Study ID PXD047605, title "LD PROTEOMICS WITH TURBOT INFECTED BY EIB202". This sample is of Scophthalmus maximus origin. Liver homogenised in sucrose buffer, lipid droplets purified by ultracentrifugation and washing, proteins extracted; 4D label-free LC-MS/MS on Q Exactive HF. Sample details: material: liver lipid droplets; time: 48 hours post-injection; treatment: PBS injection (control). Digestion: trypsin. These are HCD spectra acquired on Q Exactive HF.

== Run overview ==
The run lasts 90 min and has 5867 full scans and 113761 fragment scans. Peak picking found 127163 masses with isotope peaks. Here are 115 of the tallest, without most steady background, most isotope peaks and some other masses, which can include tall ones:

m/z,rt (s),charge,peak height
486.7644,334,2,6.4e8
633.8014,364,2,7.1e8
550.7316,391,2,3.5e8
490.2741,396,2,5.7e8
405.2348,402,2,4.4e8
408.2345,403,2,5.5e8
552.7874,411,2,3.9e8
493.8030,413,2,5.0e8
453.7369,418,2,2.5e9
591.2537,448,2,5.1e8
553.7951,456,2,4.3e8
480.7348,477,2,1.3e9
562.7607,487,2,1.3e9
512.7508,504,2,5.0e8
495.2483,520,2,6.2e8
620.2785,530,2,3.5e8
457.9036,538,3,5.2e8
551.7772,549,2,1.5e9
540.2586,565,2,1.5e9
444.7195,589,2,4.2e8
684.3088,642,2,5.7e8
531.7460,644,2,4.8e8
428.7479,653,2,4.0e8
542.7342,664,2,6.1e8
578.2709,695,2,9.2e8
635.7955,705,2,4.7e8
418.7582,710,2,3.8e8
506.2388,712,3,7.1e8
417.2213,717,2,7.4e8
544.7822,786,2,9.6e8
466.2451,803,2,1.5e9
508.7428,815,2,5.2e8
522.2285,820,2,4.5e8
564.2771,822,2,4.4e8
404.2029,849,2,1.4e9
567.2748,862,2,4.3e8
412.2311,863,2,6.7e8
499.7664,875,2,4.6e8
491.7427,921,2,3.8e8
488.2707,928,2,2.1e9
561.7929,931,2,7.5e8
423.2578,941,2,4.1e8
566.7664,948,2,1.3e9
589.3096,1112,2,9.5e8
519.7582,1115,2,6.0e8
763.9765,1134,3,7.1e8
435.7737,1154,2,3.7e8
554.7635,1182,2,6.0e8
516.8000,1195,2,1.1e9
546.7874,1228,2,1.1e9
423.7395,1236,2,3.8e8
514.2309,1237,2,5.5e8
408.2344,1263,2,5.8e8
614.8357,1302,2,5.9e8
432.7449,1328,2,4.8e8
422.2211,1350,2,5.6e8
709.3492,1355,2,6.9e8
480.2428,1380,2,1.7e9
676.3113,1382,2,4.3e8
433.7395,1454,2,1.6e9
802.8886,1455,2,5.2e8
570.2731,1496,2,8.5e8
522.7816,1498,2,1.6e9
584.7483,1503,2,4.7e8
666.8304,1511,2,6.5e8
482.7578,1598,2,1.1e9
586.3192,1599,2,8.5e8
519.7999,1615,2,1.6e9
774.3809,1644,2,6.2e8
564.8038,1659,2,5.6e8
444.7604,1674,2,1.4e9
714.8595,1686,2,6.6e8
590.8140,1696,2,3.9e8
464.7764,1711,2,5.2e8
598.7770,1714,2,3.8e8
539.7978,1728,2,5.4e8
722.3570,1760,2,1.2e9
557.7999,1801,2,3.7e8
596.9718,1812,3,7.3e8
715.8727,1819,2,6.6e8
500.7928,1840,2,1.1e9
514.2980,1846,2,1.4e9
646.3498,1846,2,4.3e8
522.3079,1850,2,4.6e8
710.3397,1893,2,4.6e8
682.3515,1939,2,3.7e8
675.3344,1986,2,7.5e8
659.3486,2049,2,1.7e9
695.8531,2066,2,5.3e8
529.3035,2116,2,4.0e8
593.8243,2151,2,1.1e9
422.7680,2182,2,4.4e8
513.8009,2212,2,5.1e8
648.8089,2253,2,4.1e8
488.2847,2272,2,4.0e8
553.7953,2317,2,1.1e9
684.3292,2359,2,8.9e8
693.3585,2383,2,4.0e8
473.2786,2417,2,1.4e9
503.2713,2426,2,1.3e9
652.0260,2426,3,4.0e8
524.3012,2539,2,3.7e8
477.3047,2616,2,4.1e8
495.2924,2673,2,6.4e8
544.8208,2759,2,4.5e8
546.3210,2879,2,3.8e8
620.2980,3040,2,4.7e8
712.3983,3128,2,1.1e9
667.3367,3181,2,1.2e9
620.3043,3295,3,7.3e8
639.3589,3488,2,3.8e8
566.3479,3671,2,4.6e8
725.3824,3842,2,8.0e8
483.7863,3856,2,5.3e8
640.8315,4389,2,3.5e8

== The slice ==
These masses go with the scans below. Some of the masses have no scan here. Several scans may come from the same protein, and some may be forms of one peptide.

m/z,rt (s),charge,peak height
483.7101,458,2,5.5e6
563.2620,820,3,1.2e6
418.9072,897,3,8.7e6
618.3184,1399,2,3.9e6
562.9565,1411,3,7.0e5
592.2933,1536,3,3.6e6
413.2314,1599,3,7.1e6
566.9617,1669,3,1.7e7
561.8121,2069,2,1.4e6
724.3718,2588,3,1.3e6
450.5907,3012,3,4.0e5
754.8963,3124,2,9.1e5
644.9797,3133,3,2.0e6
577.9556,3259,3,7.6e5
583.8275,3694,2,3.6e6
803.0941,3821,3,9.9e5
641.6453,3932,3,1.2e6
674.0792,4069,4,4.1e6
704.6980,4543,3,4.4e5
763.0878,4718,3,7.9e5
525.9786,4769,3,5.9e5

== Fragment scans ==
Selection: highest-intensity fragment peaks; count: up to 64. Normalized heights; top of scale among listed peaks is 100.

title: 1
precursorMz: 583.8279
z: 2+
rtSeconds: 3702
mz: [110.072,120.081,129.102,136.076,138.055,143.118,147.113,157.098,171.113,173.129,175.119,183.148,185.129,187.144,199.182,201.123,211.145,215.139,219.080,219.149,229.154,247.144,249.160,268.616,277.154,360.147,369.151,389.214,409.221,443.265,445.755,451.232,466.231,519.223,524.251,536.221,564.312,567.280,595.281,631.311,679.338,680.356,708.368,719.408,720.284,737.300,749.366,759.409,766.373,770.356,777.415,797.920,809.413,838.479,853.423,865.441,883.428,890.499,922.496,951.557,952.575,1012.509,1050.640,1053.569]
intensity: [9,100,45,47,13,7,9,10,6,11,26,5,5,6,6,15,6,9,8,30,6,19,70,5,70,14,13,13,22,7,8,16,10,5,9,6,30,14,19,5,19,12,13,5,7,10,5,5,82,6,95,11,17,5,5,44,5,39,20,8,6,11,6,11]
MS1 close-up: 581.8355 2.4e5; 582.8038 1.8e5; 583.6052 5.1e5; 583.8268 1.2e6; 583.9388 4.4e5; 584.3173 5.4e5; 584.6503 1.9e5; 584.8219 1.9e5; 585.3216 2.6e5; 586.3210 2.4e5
Top candidate: no confident match
A peptide near this m/z would explain some peaks: AM[Oxidation]GIM[Oxidation]NSFVSDIFER (3+), giving y1 175.119, b2 219.080, y3 451.232, b5 536.221, y4 564.312, y5 679.338, b7 737.300, y6 766.373, y7 865.441, y8 1012.509

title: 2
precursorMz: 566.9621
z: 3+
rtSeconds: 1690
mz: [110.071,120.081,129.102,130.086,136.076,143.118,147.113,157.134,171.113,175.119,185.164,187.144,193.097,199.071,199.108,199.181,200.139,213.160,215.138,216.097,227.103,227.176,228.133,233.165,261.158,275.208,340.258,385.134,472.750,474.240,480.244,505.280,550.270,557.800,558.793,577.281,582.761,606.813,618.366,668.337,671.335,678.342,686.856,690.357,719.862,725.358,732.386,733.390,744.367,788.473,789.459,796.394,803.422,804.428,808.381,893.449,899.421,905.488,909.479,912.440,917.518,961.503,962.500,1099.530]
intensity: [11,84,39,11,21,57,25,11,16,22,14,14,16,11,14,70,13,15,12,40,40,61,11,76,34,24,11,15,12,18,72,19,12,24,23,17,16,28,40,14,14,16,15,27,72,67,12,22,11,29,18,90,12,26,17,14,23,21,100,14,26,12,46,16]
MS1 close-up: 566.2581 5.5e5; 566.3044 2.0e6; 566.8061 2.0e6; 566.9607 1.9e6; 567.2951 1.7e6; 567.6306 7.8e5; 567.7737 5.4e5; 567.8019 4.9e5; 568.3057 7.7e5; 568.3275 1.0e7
Top candidate: FLPEITVGAHEDDKK
Probability correct: 99%
Alternative assignments: -
Peak annotations: {"147.113": "y1", "275.208": "y2", "899.421": "y8", "1099.530": "y10", "550.270": "y10++", "606.813": "y11++", "671.335": "y12++", "719.862": "y13++", "480.244": "y13+++", "261.158": "b2", "129.102": "y1-H2O", "130.086": "y1-NH3", "233.165": "a2", "228.133": "int VGA", "110.071": "H immonium", "120.081": "F immonium"}

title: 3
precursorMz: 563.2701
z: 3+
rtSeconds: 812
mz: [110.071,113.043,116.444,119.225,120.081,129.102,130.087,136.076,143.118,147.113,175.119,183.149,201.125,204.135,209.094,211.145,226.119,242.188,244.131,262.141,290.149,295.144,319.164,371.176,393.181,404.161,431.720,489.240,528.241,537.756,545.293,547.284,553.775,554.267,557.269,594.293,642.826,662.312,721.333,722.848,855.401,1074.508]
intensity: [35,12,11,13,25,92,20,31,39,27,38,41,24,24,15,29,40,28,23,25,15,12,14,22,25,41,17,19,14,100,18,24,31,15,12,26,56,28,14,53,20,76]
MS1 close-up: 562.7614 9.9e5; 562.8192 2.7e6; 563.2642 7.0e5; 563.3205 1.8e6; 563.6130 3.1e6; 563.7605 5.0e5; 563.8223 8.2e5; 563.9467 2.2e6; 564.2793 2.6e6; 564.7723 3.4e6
Top candidate: DKC[Carbamidomethyl]PLPDSLDKEDR
Probability correct: 99%
Alternative assignments: -
Peak annotations: {"175.119": "y1", "290.149": "y2", "547.284": "y4", "662.312": "y5", "431.720": "y7++", "1074.508": "y9", "537.756": "y9++", "594.293": "y10++", "642.826": "y11++", "722.848": "y12++", "244.131": "b2", "404.161": "b3", "226.119": "b2-H2O", "557.269": "prec-H2O+++", "183.149": "int PL-CO", "201.125": "int SL", "211.145": "int PL", "371.176": "int C[Carbamidomethyl]PL"}

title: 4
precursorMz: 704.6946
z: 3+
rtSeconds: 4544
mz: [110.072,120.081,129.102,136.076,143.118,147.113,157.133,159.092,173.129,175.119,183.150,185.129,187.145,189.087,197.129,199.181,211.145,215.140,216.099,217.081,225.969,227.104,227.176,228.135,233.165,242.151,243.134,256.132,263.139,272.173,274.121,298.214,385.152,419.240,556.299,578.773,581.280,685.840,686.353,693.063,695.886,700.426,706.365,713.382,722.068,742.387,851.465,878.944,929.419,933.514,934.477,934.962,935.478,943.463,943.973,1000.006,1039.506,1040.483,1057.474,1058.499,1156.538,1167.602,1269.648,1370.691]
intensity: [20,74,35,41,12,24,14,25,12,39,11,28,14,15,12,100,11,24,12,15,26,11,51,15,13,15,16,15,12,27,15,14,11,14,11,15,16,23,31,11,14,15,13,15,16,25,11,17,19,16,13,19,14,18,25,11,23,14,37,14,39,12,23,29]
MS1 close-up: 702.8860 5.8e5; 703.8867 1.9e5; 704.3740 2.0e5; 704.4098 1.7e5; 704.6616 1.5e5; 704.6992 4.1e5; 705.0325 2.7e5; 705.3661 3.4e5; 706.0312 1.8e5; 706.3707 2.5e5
Top candidate: LLESWLTLVQDEEHFPR
Probability correct: 99%
Alternative assignments: -
Peak annotations: {"175.119": "y1", "272.173": "y2", "419.240": "y3", "556.299": "y4", "929.419": "y7", "1057.474": "y8", "1156.538": "y9", "578.773": "y9++", "1370.691": "y11", "685.840": "y11++", "742.387": "y12++", "878.944": "y14++", "943.463": "y15++", "1000.006": "y16++", "227.176": "b2", "934.962": "y15-NH3++", "199.181": "a2", "187.145": "int LT-CO", "189.087": "int ES-CO", "197.129": "int LT-H2O", "215.140": "int LT", "217.081": "int ES", "228.135": "int VQ", "243.134": "int LE", "274.121": "int SW", "110.072": "H immonium", "120.081": "F immonium", "159.092": "W immonium", "943.973": "y15++ iso1"}

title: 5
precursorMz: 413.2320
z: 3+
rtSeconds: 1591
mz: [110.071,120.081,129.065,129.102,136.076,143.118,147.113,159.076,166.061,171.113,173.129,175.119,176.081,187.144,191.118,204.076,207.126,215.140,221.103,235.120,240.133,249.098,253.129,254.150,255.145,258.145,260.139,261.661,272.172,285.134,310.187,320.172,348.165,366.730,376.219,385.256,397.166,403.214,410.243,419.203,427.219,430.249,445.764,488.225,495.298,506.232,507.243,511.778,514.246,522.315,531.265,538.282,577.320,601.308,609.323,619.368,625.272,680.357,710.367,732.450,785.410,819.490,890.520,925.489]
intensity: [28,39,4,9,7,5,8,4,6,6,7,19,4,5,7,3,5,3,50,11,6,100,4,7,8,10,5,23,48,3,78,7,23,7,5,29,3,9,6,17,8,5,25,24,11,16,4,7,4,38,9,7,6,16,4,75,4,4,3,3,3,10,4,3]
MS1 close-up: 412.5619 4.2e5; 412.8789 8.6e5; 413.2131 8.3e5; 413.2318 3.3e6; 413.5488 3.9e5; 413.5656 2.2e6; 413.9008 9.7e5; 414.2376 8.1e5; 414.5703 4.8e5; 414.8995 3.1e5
Top candidate: [Gln->pyro-Glu]-QHVASLPHIPR
Probability correct: 99%
Alternative assignments: -
Peak annotations: {"175.119": "y1", "272.172": "y2", "385.256": "y3", "522.315": "y4", "261.661": "y4++", "619.368": "y5", "310.187": "y5++", "732.450": "y6", "366.730": "y6++", "819.490": "y7", "410.243": "y7++", "890.520": "y8", "445.764": "y8++", "495.298": "y9++", "376.219": "y10+++", "249.098": "b2", "348.165": "b3", "419.203": "b4", "506.232": "b5", "427.219": "b8++", "255.145": "y2-NH3", "488.225": "b5-H2O", "601.308": "b6-H2O", "221.103": "a2", "320.172": "a3", "143.118": "int VA-CO", "159.076": "int AS", "171.113": "int VA", "207.126": "int PH-CO", "235.120": "int PH", "240.133": "int VAS-H2O", "258.145": "int VAS", "110.071": "H immonium"}

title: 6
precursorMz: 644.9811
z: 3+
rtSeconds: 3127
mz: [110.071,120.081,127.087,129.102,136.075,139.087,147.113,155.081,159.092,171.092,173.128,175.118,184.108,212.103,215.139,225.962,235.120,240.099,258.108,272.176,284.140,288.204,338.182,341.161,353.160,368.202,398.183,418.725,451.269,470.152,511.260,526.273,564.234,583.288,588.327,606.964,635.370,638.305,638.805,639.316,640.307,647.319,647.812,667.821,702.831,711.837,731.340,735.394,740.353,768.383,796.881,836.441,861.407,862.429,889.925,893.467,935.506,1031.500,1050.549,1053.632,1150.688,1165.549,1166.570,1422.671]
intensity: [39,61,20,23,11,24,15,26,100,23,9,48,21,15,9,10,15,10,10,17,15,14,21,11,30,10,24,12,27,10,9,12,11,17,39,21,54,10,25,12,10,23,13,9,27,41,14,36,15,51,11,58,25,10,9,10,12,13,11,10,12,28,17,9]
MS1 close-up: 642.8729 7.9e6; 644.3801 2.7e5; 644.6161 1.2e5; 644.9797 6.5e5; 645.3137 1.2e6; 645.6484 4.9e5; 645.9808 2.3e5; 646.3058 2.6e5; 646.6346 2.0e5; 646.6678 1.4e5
Top candidate: [Carbamidomethyl]-GPWLEQDDVTFHYLR
Probability correct: 65%
Alternative assignments: other (prob. 35%)
Peak annotations: {"175.118": "y1", "288.204": "y2", "451.269": "y3", "588.327": "y4", "735.394": "y5", "368.202": "y5++", "836.441": "y6", "418.725": "y6++", "935.506": "y7", "1050.549": "y8", "1165.549": "y9", "583.288": "y9++", "647.319": "y10++", "1422.671": "y11", "711.837": "y11++", "861.407": "y13++", "606.964": "y14+++", "212.103": "b2", "398.183": "b3", "511.260": "b4", "640.307": "b5", "768.383": "b6", "638.305": "y10-H2O++", "638.805": "y10-NH3++", "702.831": "y11-H2O++", "184.108": "a2", "639.316": "prec-NH3+++", "240.099": "int EQ-H2O", "258.108": "int EQ", "284.140": "int PW", "110.071": "H immonium", "120.081": "F immonium", "136.075": "Y immonium", "159.092": "W immonium"}

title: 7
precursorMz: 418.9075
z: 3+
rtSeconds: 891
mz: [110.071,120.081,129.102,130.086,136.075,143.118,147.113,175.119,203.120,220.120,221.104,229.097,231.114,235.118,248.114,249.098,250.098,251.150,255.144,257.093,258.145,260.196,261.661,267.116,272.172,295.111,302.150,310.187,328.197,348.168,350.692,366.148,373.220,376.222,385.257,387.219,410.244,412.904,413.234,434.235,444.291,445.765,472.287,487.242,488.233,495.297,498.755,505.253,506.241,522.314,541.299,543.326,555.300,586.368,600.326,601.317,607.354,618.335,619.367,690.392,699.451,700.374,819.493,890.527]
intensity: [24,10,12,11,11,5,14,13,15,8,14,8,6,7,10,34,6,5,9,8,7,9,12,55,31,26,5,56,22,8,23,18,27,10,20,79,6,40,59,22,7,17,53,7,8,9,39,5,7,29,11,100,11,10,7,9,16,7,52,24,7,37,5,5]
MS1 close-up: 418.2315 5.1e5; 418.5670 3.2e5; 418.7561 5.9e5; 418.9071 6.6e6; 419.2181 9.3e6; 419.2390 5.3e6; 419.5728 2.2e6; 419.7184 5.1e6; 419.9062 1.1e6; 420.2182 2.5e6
Against scan 5, the neutral mass is about 17.03 Da heavier. The peaks in common include that scan's y5, y5++, y7, y7++, y8, y8++, y9++ and y10+++.
Top candidate: QHVASLPHIPR
Probability correct: 99%
Alternative assignments: -
Peak annotations: {"175.119": "y1", "272.172": "y2", "385.257": "y3", "522.314": "y4", "261.661": "y4++", "619.367": "y5", "310.187": "y5++", "819.493": "y7", "410.244": "y7++", "890.527": "y8", "445.765": "y8++", "495.297": "y9++", "376.222": "y10+++", "255.144": "y2-NH3", "248.114": "b2-H2O", "249.098": "b2-NH3", "348.168": "b3-NH3", "505.253": "b5-H2O", "506.241": "b5-NH3", "618.335": "b6-H2O", "412.904": "prec-H2O+++", "413.234": "prec-NH3+++", "258.145": "int VAS", "110.071": "H immonium"}
Likely co-fragmented peptide: M[Oxidation]FAVTPR (2+), giving b2 295.111, b3 366.148, y3 373.220, y4 472.287, y5 543.326, y6 690.392

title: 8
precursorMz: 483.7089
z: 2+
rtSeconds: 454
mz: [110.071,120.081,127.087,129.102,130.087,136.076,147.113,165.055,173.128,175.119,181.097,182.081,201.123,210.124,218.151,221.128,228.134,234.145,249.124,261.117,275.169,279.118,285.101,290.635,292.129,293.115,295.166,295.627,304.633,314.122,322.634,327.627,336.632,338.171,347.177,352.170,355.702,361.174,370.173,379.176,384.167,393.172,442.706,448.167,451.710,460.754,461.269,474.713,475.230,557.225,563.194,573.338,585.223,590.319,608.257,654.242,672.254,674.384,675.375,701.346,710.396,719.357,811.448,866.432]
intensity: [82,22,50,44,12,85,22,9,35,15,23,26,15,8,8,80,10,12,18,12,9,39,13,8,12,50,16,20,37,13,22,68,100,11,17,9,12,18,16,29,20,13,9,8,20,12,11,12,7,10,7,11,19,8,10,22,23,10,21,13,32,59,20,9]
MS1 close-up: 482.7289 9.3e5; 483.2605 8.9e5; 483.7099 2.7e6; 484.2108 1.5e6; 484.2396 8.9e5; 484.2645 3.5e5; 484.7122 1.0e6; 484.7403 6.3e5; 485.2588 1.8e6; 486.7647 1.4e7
Top candidate: HM[Oxidation]YHSLY
Probability correct: 95%
Alternative assignments: -
Peak annotations: {"182.081": "y1", "295.166": "y2", "285.101": "b2", "448.167": "b3", "585.223": "b4", "293.115": "b4++", "672.254": "b5", "336.632": "b5++", "393.172": "b6++", "608.257": "b5-CH4SO", "654.242": "b5-H2O", "327.627": "b5-H2O++", "384.167": "b6-H2O++", "557.225": "a4", "451.710": "prec-CH4SO++", "110.071": "H immonium", "136.076": "Y immonium"}

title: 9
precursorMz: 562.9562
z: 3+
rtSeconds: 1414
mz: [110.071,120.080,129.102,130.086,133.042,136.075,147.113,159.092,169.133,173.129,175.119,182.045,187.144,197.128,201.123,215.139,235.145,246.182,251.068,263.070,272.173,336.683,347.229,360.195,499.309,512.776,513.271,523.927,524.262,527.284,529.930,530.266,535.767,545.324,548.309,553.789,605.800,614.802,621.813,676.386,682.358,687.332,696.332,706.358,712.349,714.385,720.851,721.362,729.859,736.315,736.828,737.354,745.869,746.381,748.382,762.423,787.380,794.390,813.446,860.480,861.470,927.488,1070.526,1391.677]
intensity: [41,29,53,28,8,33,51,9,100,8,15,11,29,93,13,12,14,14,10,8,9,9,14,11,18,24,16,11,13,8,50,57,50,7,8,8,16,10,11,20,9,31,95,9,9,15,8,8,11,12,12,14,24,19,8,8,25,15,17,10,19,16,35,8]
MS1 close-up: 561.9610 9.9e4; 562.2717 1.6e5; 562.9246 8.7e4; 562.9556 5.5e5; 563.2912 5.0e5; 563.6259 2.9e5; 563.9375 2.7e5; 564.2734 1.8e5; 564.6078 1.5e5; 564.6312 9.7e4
Top candidate: VPVYGTPC[Carbamidomethyl]HTLDTVK
Probability correct: 99%
Alternative assignments: -
Peak annotations: {"147.113": "y1", "246.182": "y2", "347.229": "y3", "676.386": "y6", "813.446": "y7", "1070.526": "y9", "535.767": "y9++", "614.802": "y11++", "1391.677": "y12", "696.332": "y12++", "745.869": "y13++", "794.390": "y14++", "529.930": "y14+++", "197.128": "b2", "714.385": "b7", "129.102": "y1-H2O", "130.086": "y1-NH3", "605.800": "y11-H2O++", "687.332": "y12-H2O++", "737.354": "y13-NH3++", "169.133": "a2", "173.129": "int TV-CO", "187.144": "int TL-CO", "201.123": "int TV", "215.139": "int TL", "110.071": "H immonium", "133.042": "C(cam) immonium", "136.075": "Y immonium", "530.266": "y14+++ iso1"}

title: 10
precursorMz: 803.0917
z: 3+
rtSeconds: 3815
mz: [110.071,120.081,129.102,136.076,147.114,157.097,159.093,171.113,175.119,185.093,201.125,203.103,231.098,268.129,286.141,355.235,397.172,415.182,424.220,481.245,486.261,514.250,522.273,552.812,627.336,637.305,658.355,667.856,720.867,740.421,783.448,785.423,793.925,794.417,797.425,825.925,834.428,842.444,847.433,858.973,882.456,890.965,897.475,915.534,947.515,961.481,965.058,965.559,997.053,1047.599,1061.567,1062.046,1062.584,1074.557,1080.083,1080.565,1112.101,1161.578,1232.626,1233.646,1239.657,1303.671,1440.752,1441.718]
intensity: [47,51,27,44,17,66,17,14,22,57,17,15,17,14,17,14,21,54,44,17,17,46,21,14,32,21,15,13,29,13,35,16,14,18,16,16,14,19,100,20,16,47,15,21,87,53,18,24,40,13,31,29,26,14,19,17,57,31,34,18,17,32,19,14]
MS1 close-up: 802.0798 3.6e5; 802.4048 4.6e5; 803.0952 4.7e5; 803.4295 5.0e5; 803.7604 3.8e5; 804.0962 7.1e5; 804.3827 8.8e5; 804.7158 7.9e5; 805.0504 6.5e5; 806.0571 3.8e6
Top candidate: SPTEVLIQVHAASLNPLDISM[Oxidation]R
Probability correct: 99%
Alternative assignments: -
Peak annotations: {"175.119": "y1", "522.273": "y4", "637.305": "y5", "847.433": "y7", "424.220": "y7++", "961.481": "y8", "481.245": "y8++", "1074.557": "y9", "1161.578": "y10", "1232.626": "y11", "1303.671": "y12", "1440.752": "y13", "720.867": "y13++", "834.428": "y15++", "890.965": "y16++", "947.515": "y17++", "997.053": "y18++", "1061.567": "y19++", "1112.101": "y20++", "185.093": "b2", "286.141": "b3", "415.182": "b4", "514.250": "b5", "627.336": "b6", "740.421": "b7", "552.812": "b10++", "897.475": "y8-CH4SO", "825.925": "y15-NH3++", "858.973": "y16-CH4SO++", "882.456": "y16-NH3++", "268.129": "b3-H2O", "397.172": "b4-H2O", "658.355": "b13-H2O++", "157.097": "a2", "486.261": "a5", "797.425": "prec-NH3+++", "201.125": "int SL", "203.103": "int TE-CO", "231.098": "int TE", "355.235": "int LIQ", "110.071": "H immonium"}

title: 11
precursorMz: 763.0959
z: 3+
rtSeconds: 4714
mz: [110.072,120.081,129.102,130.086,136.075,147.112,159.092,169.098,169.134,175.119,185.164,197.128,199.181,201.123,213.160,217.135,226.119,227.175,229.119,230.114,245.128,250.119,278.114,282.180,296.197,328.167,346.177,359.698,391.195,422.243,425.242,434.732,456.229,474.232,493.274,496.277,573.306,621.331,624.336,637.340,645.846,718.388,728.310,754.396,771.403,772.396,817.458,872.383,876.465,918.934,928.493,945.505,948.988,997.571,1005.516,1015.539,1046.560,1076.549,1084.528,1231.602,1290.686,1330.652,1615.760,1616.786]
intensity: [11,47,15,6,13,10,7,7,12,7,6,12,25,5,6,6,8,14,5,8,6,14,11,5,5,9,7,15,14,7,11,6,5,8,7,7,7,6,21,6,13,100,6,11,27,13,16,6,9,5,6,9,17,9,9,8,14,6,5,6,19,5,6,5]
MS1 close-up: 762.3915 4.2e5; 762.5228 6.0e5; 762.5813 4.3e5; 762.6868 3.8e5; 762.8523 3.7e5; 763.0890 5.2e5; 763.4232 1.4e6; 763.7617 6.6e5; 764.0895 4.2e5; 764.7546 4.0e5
Top candidate: ILPVVEAQFPFTQVPQAFQK
Probability correct: 90%
Alternative assignments: -
Peak annotations: {"147.112": "y1", "422.243": "y3", "493.274": "y4", "621.331": "y5", "718.388": "y6", "359.698": "y6++", "817.458": "y7", "945.505": "y8", "1046.560": "y9", "1290.686": "y11", "645.846": "y11++", "227.175": "b2", "997.571": "b9", "129.102": "y1-H2O", "130.086": "y1-NH3", "928.493": "y8-NH3", "637.340": "y11-NH3++", "199.181": "a2", "169.134": "int PV-CO", "197.128": "int PV", "201.123": "int VE-CO", "217.135": "int FP-CO", "226.119": "int PQ", "229.119": "int VE", "230.114": "int TQ", "245.128": "int FP", "296.197": "int PVV", "328.167": "int PFT-H2O", "346.177": "int PFT", "425.242": "int PVVE", "474.232": "int PFTQ", "496.277": "int PVVEA", "573.306": "int PFTQV", "624.336": "int PVVEAQ", "120.081": "F immonium"}

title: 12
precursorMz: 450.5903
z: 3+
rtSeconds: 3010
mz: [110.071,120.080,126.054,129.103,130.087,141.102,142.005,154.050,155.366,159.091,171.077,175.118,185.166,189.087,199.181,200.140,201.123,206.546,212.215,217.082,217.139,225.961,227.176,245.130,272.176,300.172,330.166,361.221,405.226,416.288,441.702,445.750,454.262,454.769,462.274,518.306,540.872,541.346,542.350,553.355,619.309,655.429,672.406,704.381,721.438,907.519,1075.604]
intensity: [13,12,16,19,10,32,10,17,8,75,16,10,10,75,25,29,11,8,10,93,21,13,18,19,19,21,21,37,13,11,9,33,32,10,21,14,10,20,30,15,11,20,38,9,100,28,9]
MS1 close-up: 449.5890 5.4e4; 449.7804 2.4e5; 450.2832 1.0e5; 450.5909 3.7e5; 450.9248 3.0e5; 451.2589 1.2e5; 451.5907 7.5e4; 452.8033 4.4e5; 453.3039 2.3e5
Top candidate: SELLWPAHVLGK
Probability correct: 99%
Alternative assignments: -
Peak annotations: {"416.288": "y4", "721.438": "y7", "361.221": "y7++", "907.519": "y8", "454.262": "y8++", "217.082": "b2", "330.166": "b3", "129.103": "y1-H2O", "130.087": "y1-NH3", "445.750": "y8-NH3++", "189.087": "a2", "199.181": "int LL-CO", "227.176": "int LL", "272.176": "int LW-CO", "300.172": "int LW", "405.226": "int PAHV", "518.306": "int PAHVL", "110.071": "H immonium", "159.091": "W immonium"}

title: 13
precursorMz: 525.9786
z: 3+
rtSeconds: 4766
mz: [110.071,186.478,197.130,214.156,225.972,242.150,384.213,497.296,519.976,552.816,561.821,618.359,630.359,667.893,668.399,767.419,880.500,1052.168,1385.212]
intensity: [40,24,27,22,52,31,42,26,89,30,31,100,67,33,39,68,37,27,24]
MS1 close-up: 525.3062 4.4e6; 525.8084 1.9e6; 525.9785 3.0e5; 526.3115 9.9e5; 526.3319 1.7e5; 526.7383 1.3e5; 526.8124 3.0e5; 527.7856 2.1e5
Top candidate: QLVLEILHNIIDR
Probability correct: 99%
Alternative assignments: -
Peak annotations: {"630.359": "y5", "767.419": "y6", "384.213": "y6++", "880.500": "y7", "497.296": "y8++", "561.821": "y9++", "618.359": "y10++", "667.893": "y11++", "242.150": "b2", "552.816": "y9-H2O++", "214.156": "a2", "519.976": "prec-H2O+++", "110.071": "H immonium", "668.399": "y11++ iso1"}

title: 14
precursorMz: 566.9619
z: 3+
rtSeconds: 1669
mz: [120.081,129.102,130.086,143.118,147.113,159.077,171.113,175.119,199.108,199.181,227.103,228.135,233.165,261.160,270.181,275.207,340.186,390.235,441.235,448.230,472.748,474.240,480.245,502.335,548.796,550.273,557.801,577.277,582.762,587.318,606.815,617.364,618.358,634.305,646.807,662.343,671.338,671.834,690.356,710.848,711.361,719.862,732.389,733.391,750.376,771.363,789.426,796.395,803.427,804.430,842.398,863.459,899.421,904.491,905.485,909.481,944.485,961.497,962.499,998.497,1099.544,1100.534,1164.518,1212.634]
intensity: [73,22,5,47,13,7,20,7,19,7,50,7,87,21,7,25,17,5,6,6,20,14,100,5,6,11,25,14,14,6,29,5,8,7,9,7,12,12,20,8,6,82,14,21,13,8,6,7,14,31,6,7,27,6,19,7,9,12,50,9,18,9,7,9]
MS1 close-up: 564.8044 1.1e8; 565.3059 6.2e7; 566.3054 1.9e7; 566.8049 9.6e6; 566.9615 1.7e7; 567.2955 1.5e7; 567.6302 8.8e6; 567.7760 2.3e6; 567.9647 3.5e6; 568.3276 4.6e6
Same precursor as scan 2 and at about the same time. Recurring here: scan 2's y2, y8, y10, y10++, y11++, y12++, y13++ and y13+++.
Top candidate: FLPEITVGAHEDDKK
Probability correct: 99%
Alternative assignments: -
Peak annotations: {"147.113": "y1", "275.207": "y2", "390.235": "y3", "634.305": "y5", "771.363": "y6", "842.398": "y7", "899.421": "y8", "998.497": "y9", "1099.544": "y10", "550.273": "y10++", "606.815": "y11++", "671.338": "y12++", "719.862": "y13++", "480.245": "y13+++", "261.160": "b2", "129.102": "y1-H2O", "130.086": "y1-NH3", "233.165": "a2", "228.135": "int VGA", "340.186": "int LPE", "441.235": "int PEIT", "120.081": "F immonium", "671.834": "y12++ iso1"}

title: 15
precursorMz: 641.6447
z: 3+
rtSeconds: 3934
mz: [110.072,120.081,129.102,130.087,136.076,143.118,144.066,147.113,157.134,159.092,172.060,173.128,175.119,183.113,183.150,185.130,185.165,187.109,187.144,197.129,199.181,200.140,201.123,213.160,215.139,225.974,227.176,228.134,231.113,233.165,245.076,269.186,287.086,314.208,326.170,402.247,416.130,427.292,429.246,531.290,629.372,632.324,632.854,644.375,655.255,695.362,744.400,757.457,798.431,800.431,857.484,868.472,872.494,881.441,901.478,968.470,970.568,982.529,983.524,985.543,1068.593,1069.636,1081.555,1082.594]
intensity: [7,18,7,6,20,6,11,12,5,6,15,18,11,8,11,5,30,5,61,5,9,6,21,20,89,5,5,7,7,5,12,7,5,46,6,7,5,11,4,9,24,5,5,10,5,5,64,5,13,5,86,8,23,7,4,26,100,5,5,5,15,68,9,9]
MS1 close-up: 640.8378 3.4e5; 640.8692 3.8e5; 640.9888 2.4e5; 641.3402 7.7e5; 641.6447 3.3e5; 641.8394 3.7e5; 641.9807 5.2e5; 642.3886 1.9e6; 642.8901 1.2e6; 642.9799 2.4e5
Top candidate: none found
A peptide near this m/z would explain some peaks: TLVLLDNLNIR (2+), giving y1 175.119, b2 215.139, b3 314.208, y3 402.247, b4 427.292, y5 629.372, y6 744.400, y7 857.484, y8 970.568, y9 1069.636

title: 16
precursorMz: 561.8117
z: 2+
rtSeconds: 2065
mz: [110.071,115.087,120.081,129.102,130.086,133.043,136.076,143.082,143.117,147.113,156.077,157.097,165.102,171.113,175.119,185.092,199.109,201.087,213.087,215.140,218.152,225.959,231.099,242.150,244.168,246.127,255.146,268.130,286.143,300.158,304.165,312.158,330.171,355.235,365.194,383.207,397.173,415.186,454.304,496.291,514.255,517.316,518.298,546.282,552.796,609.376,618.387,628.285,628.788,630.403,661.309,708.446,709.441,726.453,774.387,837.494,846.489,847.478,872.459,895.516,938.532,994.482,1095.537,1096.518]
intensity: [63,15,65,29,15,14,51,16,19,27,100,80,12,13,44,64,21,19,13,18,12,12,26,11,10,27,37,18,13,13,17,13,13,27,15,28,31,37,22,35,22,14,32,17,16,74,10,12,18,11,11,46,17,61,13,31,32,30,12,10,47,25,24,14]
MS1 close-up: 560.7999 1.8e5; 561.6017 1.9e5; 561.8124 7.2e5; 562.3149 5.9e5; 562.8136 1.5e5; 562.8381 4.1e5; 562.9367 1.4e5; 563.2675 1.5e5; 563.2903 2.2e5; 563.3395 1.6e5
Compared with scan 10, this peptide measures about 1284.64 Da lighter. Recurring here: that scan's b2, b3, b4 and b5.
Top candidate: SPTEVLIQVH
Probability correct: 99%
Alternative assignments: -
Peak annotations: {"156.077": "y1", "255.146": "y2", "383.207": "y3", "496.291": "y4", "609.376": "y5", "708.446": "y6", "837.494": "y7", "938.532": "y8", "518.298": "y9++", "185.092": "b2", "286.143": "b3", "415.186": "b4", "514.255": "b5", "365.194": "y3-H2O", "268.130": "b3-H2O", "397.173": "b4-H2O", "157.097": "a2", "171.113": "int PT-CO", "199.109": "int PT", "213.087": "int TE-H2O", "231.099": "int TE", "242.150": "int IQ", "312.158": "int TEV-H2O", "330.171": "int TEV", "355.235": "int LIQ", "454.304": "int VLIQ", "110.071": "H immonium"}

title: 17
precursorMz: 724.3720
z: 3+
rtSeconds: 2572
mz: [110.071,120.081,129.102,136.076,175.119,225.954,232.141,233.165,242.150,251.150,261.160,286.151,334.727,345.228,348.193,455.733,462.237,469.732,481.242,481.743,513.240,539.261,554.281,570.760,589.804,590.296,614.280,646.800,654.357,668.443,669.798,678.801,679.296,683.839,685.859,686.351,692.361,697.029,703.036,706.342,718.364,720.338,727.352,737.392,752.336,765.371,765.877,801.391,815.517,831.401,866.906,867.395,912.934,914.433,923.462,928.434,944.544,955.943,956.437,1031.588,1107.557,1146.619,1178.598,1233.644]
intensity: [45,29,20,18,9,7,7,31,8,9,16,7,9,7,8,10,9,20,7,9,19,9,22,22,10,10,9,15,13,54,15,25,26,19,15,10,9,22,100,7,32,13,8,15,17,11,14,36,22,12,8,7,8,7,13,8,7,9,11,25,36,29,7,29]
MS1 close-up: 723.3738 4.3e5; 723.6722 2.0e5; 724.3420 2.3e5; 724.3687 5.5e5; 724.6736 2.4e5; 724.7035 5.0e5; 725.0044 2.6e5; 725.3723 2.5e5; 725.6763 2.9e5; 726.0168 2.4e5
Top candidate: REPLSAM[Oxidation]HSDSEFPLILGR
Probability correct: 99%
Alternative assignments: -
Peak annotations: {"175.119": "y1", "232.141": "y2", "345.228": "y3", "668.443": "y6", "334.727": "y6++", "815.517": "y7", "944.544": "y8", "1031.588": "y9", "1146.619": "y10", "1233.644": "y11", "685.859": "y12++", "286.151": "b2", "654.357": "b6", "801.391": "b7", "469.732": "b8++", "513.240": "b9++", "570.760": "b10++", "614.280": "b11++", "678.801": "b12++", "752.336": "b13++", "737.392": "b7-CH4SO", "669.798": "b12-H2O++", "703.036": "prec-CH4SO+++", "718.364": "prec-H2O+++", "110.071": "H immonium", "120.081": "F immonium"}
Likely co-fragmented peptide: LFSYMYSTAPSPVHVDNSR (3+), giving b2 261.160, b3 348.193, y6 727.352, y10 1107.557, y11 1178.598

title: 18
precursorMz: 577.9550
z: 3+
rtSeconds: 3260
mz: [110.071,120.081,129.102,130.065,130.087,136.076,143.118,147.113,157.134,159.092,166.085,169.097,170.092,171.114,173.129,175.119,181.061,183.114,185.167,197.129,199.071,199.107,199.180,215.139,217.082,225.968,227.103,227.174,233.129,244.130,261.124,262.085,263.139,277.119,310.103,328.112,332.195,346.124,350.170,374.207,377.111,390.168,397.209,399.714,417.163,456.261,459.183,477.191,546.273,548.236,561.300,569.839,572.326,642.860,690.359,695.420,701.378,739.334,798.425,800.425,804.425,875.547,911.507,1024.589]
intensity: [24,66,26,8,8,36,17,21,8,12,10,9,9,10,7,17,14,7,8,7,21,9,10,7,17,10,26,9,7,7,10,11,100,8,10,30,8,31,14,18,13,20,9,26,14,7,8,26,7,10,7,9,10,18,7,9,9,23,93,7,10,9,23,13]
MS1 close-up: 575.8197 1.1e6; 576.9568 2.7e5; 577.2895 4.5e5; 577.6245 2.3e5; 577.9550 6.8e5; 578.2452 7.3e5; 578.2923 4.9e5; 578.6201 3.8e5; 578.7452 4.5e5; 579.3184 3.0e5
Top candidate: NM[Oxidation]DAPYLLPEHIFR
Probability correct: 99%
Alternative assignments: -
Peak annotations: {"175.119": "y1", "572.326": "y4", "701.378": "y5", "798.425": "y6", "399.714": "y6++", "911.507": "y7", "456.261": "y7++", "1024.589": "y8", "642.860": "y10++", "262.085": "b2", "377.111": "b3", "374.207": "int PYL", "110.071": "H immonium", "120.081": "F immonium", "136.076": "Y immonium"}

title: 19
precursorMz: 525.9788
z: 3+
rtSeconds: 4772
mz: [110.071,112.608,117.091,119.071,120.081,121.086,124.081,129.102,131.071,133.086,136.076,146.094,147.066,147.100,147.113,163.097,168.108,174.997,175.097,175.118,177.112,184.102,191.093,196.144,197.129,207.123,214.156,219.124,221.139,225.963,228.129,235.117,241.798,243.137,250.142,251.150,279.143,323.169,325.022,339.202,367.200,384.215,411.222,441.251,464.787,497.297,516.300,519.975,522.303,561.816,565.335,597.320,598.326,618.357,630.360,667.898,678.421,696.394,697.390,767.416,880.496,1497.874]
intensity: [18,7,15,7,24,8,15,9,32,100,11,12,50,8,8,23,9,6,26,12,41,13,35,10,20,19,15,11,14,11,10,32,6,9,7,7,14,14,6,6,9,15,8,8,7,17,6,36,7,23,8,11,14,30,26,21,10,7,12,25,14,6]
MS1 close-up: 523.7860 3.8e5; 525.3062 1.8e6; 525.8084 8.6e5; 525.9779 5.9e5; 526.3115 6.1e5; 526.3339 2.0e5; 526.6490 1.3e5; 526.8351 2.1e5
Same precursor as scan 13 and at about the same time. The peaks in common include scan 13's y5, y6, y6++, y7, y8++, y9++, y10++ and y11++.
Top candidate: QLVLEILHNIIDR
Probability correct: 99%
Alternative assignments: -
Peak annotations: {"175.118": "y1", "630.360": "y5", "767.416": "y6", "384.215": "y6++", "880.496": "y7", "497.297": "y8++", "561.816": "y9++", "618.357": "y10++", "667.898": "y11++", "565.335": "b5-H2O", "678.421": "b6-H2O", "464.787": "b8-H2O++", "522.303": "b9-NH3++", "214.156": "a2", "519.975": "prec-H2O+++", "110.071": "H immonium"}

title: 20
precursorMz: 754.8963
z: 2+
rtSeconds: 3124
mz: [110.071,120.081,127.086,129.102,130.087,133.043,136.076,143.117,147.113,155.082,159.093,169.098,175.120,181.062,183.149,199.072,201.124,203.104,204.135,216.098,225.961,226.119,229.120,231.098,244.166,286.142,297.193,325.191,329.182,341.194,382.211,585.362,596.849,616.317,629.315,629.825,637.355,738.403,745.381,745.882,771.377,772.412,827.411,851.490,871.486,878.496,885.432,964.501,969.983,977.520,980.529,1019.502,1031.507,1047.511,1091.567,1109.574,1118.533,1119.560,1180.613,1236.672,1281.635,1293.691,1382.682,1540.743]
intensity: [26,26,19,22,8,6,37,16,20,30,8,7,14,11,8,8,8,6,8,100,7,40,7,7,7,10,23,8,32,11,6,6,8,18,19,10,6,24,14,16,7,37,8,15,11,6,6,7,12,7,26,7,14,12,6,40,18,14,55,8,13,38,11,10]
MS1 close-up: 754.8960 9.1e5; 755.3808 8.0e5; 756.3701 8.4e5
Top candidate: SQLAEEITFETLK
Probability correct: 99%
Alternative assignments: -
Peak annotations: {"147.113": "y1", "637.355": "y5", "738.403": "y6", "851.490": "y7", "980.529": "y8", "1109.574": "y9", "1180.613": "y10", "1293.691": "y11", "216.098": "b2", "329.182": "b3", "1019.502": "b9", "129.102": "y1-H2O", "130.087": "y1-NH3", "1091.567": "y9-H2O", "199.072": "b2-NH3", "382.211": "b4-H2O", "203.104": "int ET-CO", "231.098": "int ET", "120.081": "F immonium"}
Likely co-fragmented peptide: GPAVGIDLGTTYSC[Carbamidomethyl]VGVFQHGK (3+), giving b2 155.082, y2 204.135, b3 226.119, y3 341.194, y5 616.317, y7 772.412, y9 1031.507, y10 1118.533

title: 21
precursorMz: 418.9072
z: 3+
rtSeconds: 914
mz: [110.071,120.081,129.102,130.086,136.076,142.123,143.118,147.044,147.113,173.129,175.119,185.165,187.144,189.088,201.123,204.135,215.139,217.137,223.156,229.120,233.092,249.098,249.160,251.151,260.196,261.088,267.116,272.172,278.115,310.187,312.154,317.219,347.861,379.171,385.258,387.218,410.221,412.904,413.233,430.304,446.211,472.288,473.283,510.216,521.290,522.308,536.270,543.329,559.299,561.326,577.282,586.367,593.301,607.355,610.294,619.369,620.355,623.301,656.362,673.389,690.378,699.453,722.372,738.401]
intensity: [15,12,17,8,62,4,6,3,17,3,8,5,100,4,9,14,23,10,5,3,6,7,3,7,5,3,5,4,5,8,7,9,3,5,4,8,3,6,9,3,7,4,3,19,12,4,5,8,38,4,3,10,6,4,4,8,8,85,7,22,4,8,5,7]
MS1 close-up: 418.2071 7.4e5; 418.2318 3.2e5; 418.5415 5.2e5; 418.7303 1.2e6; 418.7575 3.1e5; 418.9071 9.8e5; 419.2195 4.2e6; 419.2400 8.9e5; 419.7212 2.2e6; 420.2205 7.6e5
Same precursor as scan 7 and at about the same time. Recurring here: scan 7's y1, y2, y3, y4, y5 and y5++.
Top candidate: QHVASLPHIPR
Probability correct: 70%
Alternative assignments: YFLRTGQQLK with an M+1 precursor (prob. 5%); other (prob. 25%)
Peak annotations (top candidate): {"175.119": "y1", "272.172": "y2", "385.258": "y3", "522.308": "y4", "619.369": "y5", "310.187": "y5++", "249.098": "b2-NH3", "412.904": "prec-H2O+++", "413.233": "prec-NH3+++", "110.071": "H immonium"}

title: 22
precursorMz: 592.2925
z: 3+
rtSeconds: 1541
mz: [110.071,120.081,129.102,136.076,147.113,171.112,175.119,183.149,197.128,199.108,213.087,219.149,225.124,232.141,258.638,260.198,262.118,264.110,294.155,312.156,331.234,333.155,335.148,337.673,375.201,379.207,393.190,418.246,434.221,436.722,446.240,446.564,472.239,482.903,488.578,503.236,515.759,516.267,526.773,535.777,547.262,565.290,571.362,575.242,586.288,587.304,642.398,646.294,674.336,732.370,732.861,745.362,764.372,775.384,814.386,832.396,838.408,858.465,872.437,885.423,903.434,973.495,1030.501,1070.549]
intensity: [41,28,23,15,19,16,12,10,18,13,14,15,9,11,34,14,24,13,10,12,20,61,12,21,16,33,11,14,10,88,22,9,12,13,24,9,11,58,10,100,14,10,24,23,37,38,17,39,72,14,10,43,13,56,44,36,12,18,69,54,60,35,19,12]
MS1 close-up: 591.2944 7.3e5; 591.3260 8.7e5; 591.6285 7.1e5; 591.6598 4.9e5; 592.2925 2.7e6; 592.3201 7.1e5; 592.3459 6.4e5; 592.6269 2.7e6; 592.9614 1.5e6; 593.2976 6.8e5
Top candidate: no confident match

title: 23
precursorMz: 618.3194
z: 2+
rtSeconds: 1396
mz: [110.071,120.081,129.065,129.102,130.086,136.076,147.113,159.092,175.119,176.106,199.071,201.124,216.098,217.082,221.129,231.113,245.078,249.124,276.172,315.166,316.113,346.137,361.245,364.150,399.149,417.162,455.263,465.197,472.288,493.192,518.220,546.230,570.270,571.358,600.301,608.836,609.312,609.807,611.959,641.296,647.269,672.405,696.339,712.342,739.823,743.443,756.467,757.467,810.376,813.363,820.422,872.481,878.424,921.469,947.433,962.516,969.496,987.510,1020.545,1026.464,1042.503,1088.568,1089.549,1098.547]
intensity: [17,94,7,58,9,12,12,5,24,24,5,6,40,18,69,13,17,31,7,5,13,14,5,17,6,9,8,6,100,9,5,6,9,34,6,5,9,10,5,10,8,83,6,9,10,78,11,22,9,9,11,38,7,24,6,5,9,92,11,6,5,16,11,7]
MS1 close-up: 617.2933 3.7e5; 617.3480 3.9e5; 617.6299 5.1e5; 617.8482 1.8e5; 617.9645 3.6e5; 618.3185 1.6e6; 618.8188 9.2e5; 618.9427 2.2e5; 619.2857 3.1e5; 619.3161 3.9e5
Top candidate: FTDEATVPTVR
Probability correct: 99%
Alternative assignments: -
Peak annotations: {"175.119": "y1", "472.288": "y4", "571.358": "y5", "672.405": "y6", "743.443": "y7", "872.481": "y8", "987.510": "y9", "1088.568": "y10", "249.124": "b2", "364.150": "b3", "493.192": "b4", "455.263": "y4-NH3", "969.496": "y9-H2O", "231.113": "b2-H2O", "346.137": "b3-H2O", "647.269": "b6-H2O", "221.129": "a2", "465.197": "a4", "609.312": "prec-H2O++", "609.807": "prec-NH3++", "199.071": "int TD-H2O", "201.124": "int TV", "217.082": "int TD", "245.078": "int DE", "316.113": "int DEA", "417.162": "int TDEA", "120.081": "F immonium"}

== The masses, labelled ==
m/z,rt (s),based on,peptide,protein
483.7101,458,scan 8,HM[Oxidation]YHSLY,RPL19
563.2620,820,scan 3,DKC[Carbamidomethyl]PLPDSLDKEDR,EFR3 homolog A (S. cerevisiae) (A0A6A4TSB2)
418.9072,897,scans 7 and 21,QHVASLPHIPR,"NADH dehydrogenase [ubiquinone] 1 alpha subcomplex subunit 10, mitochondrial (A0A6A4S1J9)"
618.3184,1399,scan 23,FTDEATVPTVR,"NAD(P)H oxidoreductase RTN4IP1, mitochondrial (A0A8D3BTV4)"
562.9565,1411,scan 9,VPVYGTPC[Carbamidomethyl]HTLDTVK,EFR3 homolog A (S. cerevisiae) (A0A6A4TSB2)
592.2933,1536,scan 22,unassigned,-
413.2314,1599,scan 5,[Gln->pyro-Glu]-QHVASLPHIPR,"NADH dehydrogenase [ubiquinone] 1 alpha subcomplex subunit 10, mitochondrial (A0A6A4S1J9)"
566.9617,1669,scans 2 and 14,FLPEITVGAHEDDKK,"NADH dehydrogenase [ubiquinone] 1 alpha subcomplex subunit 10, mitochondrial (A0A6A4S1J9)"
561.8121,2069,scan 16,SPTEVLIQVH,"NAD(P)H oxidoreductase RTN4IP1, mitochondrial (A0A8D3BTV4)"
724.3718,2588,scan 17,REPLSAM[Oxidation]HSDSEFPLILGR,"NAD(P)H oxidoreductase RTN4IP1, mitochondrial (A0A8D3BTV4)"
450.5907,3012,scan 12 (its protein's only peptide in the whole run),SELLWPAHVLGK,Zinc finger protein 830 (A0A6A4TWE8) (rests on one peptide)
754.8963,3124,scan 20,SQLAEEITFETLK,EFR3 homolog A (S. cerevisiae) (A0A6A4TSB2)
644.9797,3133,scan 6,[Carbamidomethyl]-GPWLEQDDVTFHYLR (uncertain),"NADH dehydrogenase [ubiquinone] 1 alpha subcomplex subunit 10, mitochondrial (A0A6A4S1J9), if the peptide is right"
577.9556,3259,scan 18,NM[Oxidation]DAPYLLPEHIFR,EFR3 homolog A (S. cerevisiae) (A0A6A4TSB2)
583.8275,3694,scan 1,unassigned,-
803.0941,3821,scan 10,SPTEVLIQVHAASLNPLDISM[Oxidation]R,"NAD(P)H oxidoreductase RTN4IP1, mitochondrial (A0A8D3BTV4)"
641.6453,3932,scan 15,unassigned,-
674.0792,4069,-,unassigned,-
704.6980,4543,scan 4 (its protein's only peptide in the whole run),LLESWLTLVQDEEHFPR,EEF1AKMT1 (rests on one peptide)
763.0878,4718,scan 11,ILPVVEAQFPFTQVPQAFQK,"NAD(P)H oxidoreductase RTN4IP1, mitochondrial (A0A8D3BTV4)"
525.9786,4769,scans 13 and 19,QLVLEILHNIIDR,EFR3 homolog A (S. cerevisiae) (A0A6A4TSB2)

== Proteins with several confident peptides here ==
- Scans 2, 5, 7 and 14: 2 peptides of NADH dehydrogenase [ubiquinone] 1 alpha subcomplex subunit 10, mitochondrial (F2P81_021584, A0A6A4S1J9). These scans cover residues 302-327 of its 382 residues. Scans 6 and 21 may belong here too.
- Scans 3, 9, 13, 18, 19 and 20: 5 peptides of EFR3 homolog A (S. cerevisiae) (F2P81_000103, A0A6A4TSB2). These scans cover residues 243-257, 311-323, 463-490 and 552-564 of its 641 residues.
- Scans 10, 11, 16, 17 and 23: 5 peptides of NAD(P)H oxidoreductase RTN4IP1, mitochondrial (LOC118289935, A0A8D3BTV4). These scans cover residues 66-98, 110-128 and 370-389 of its 436 residues.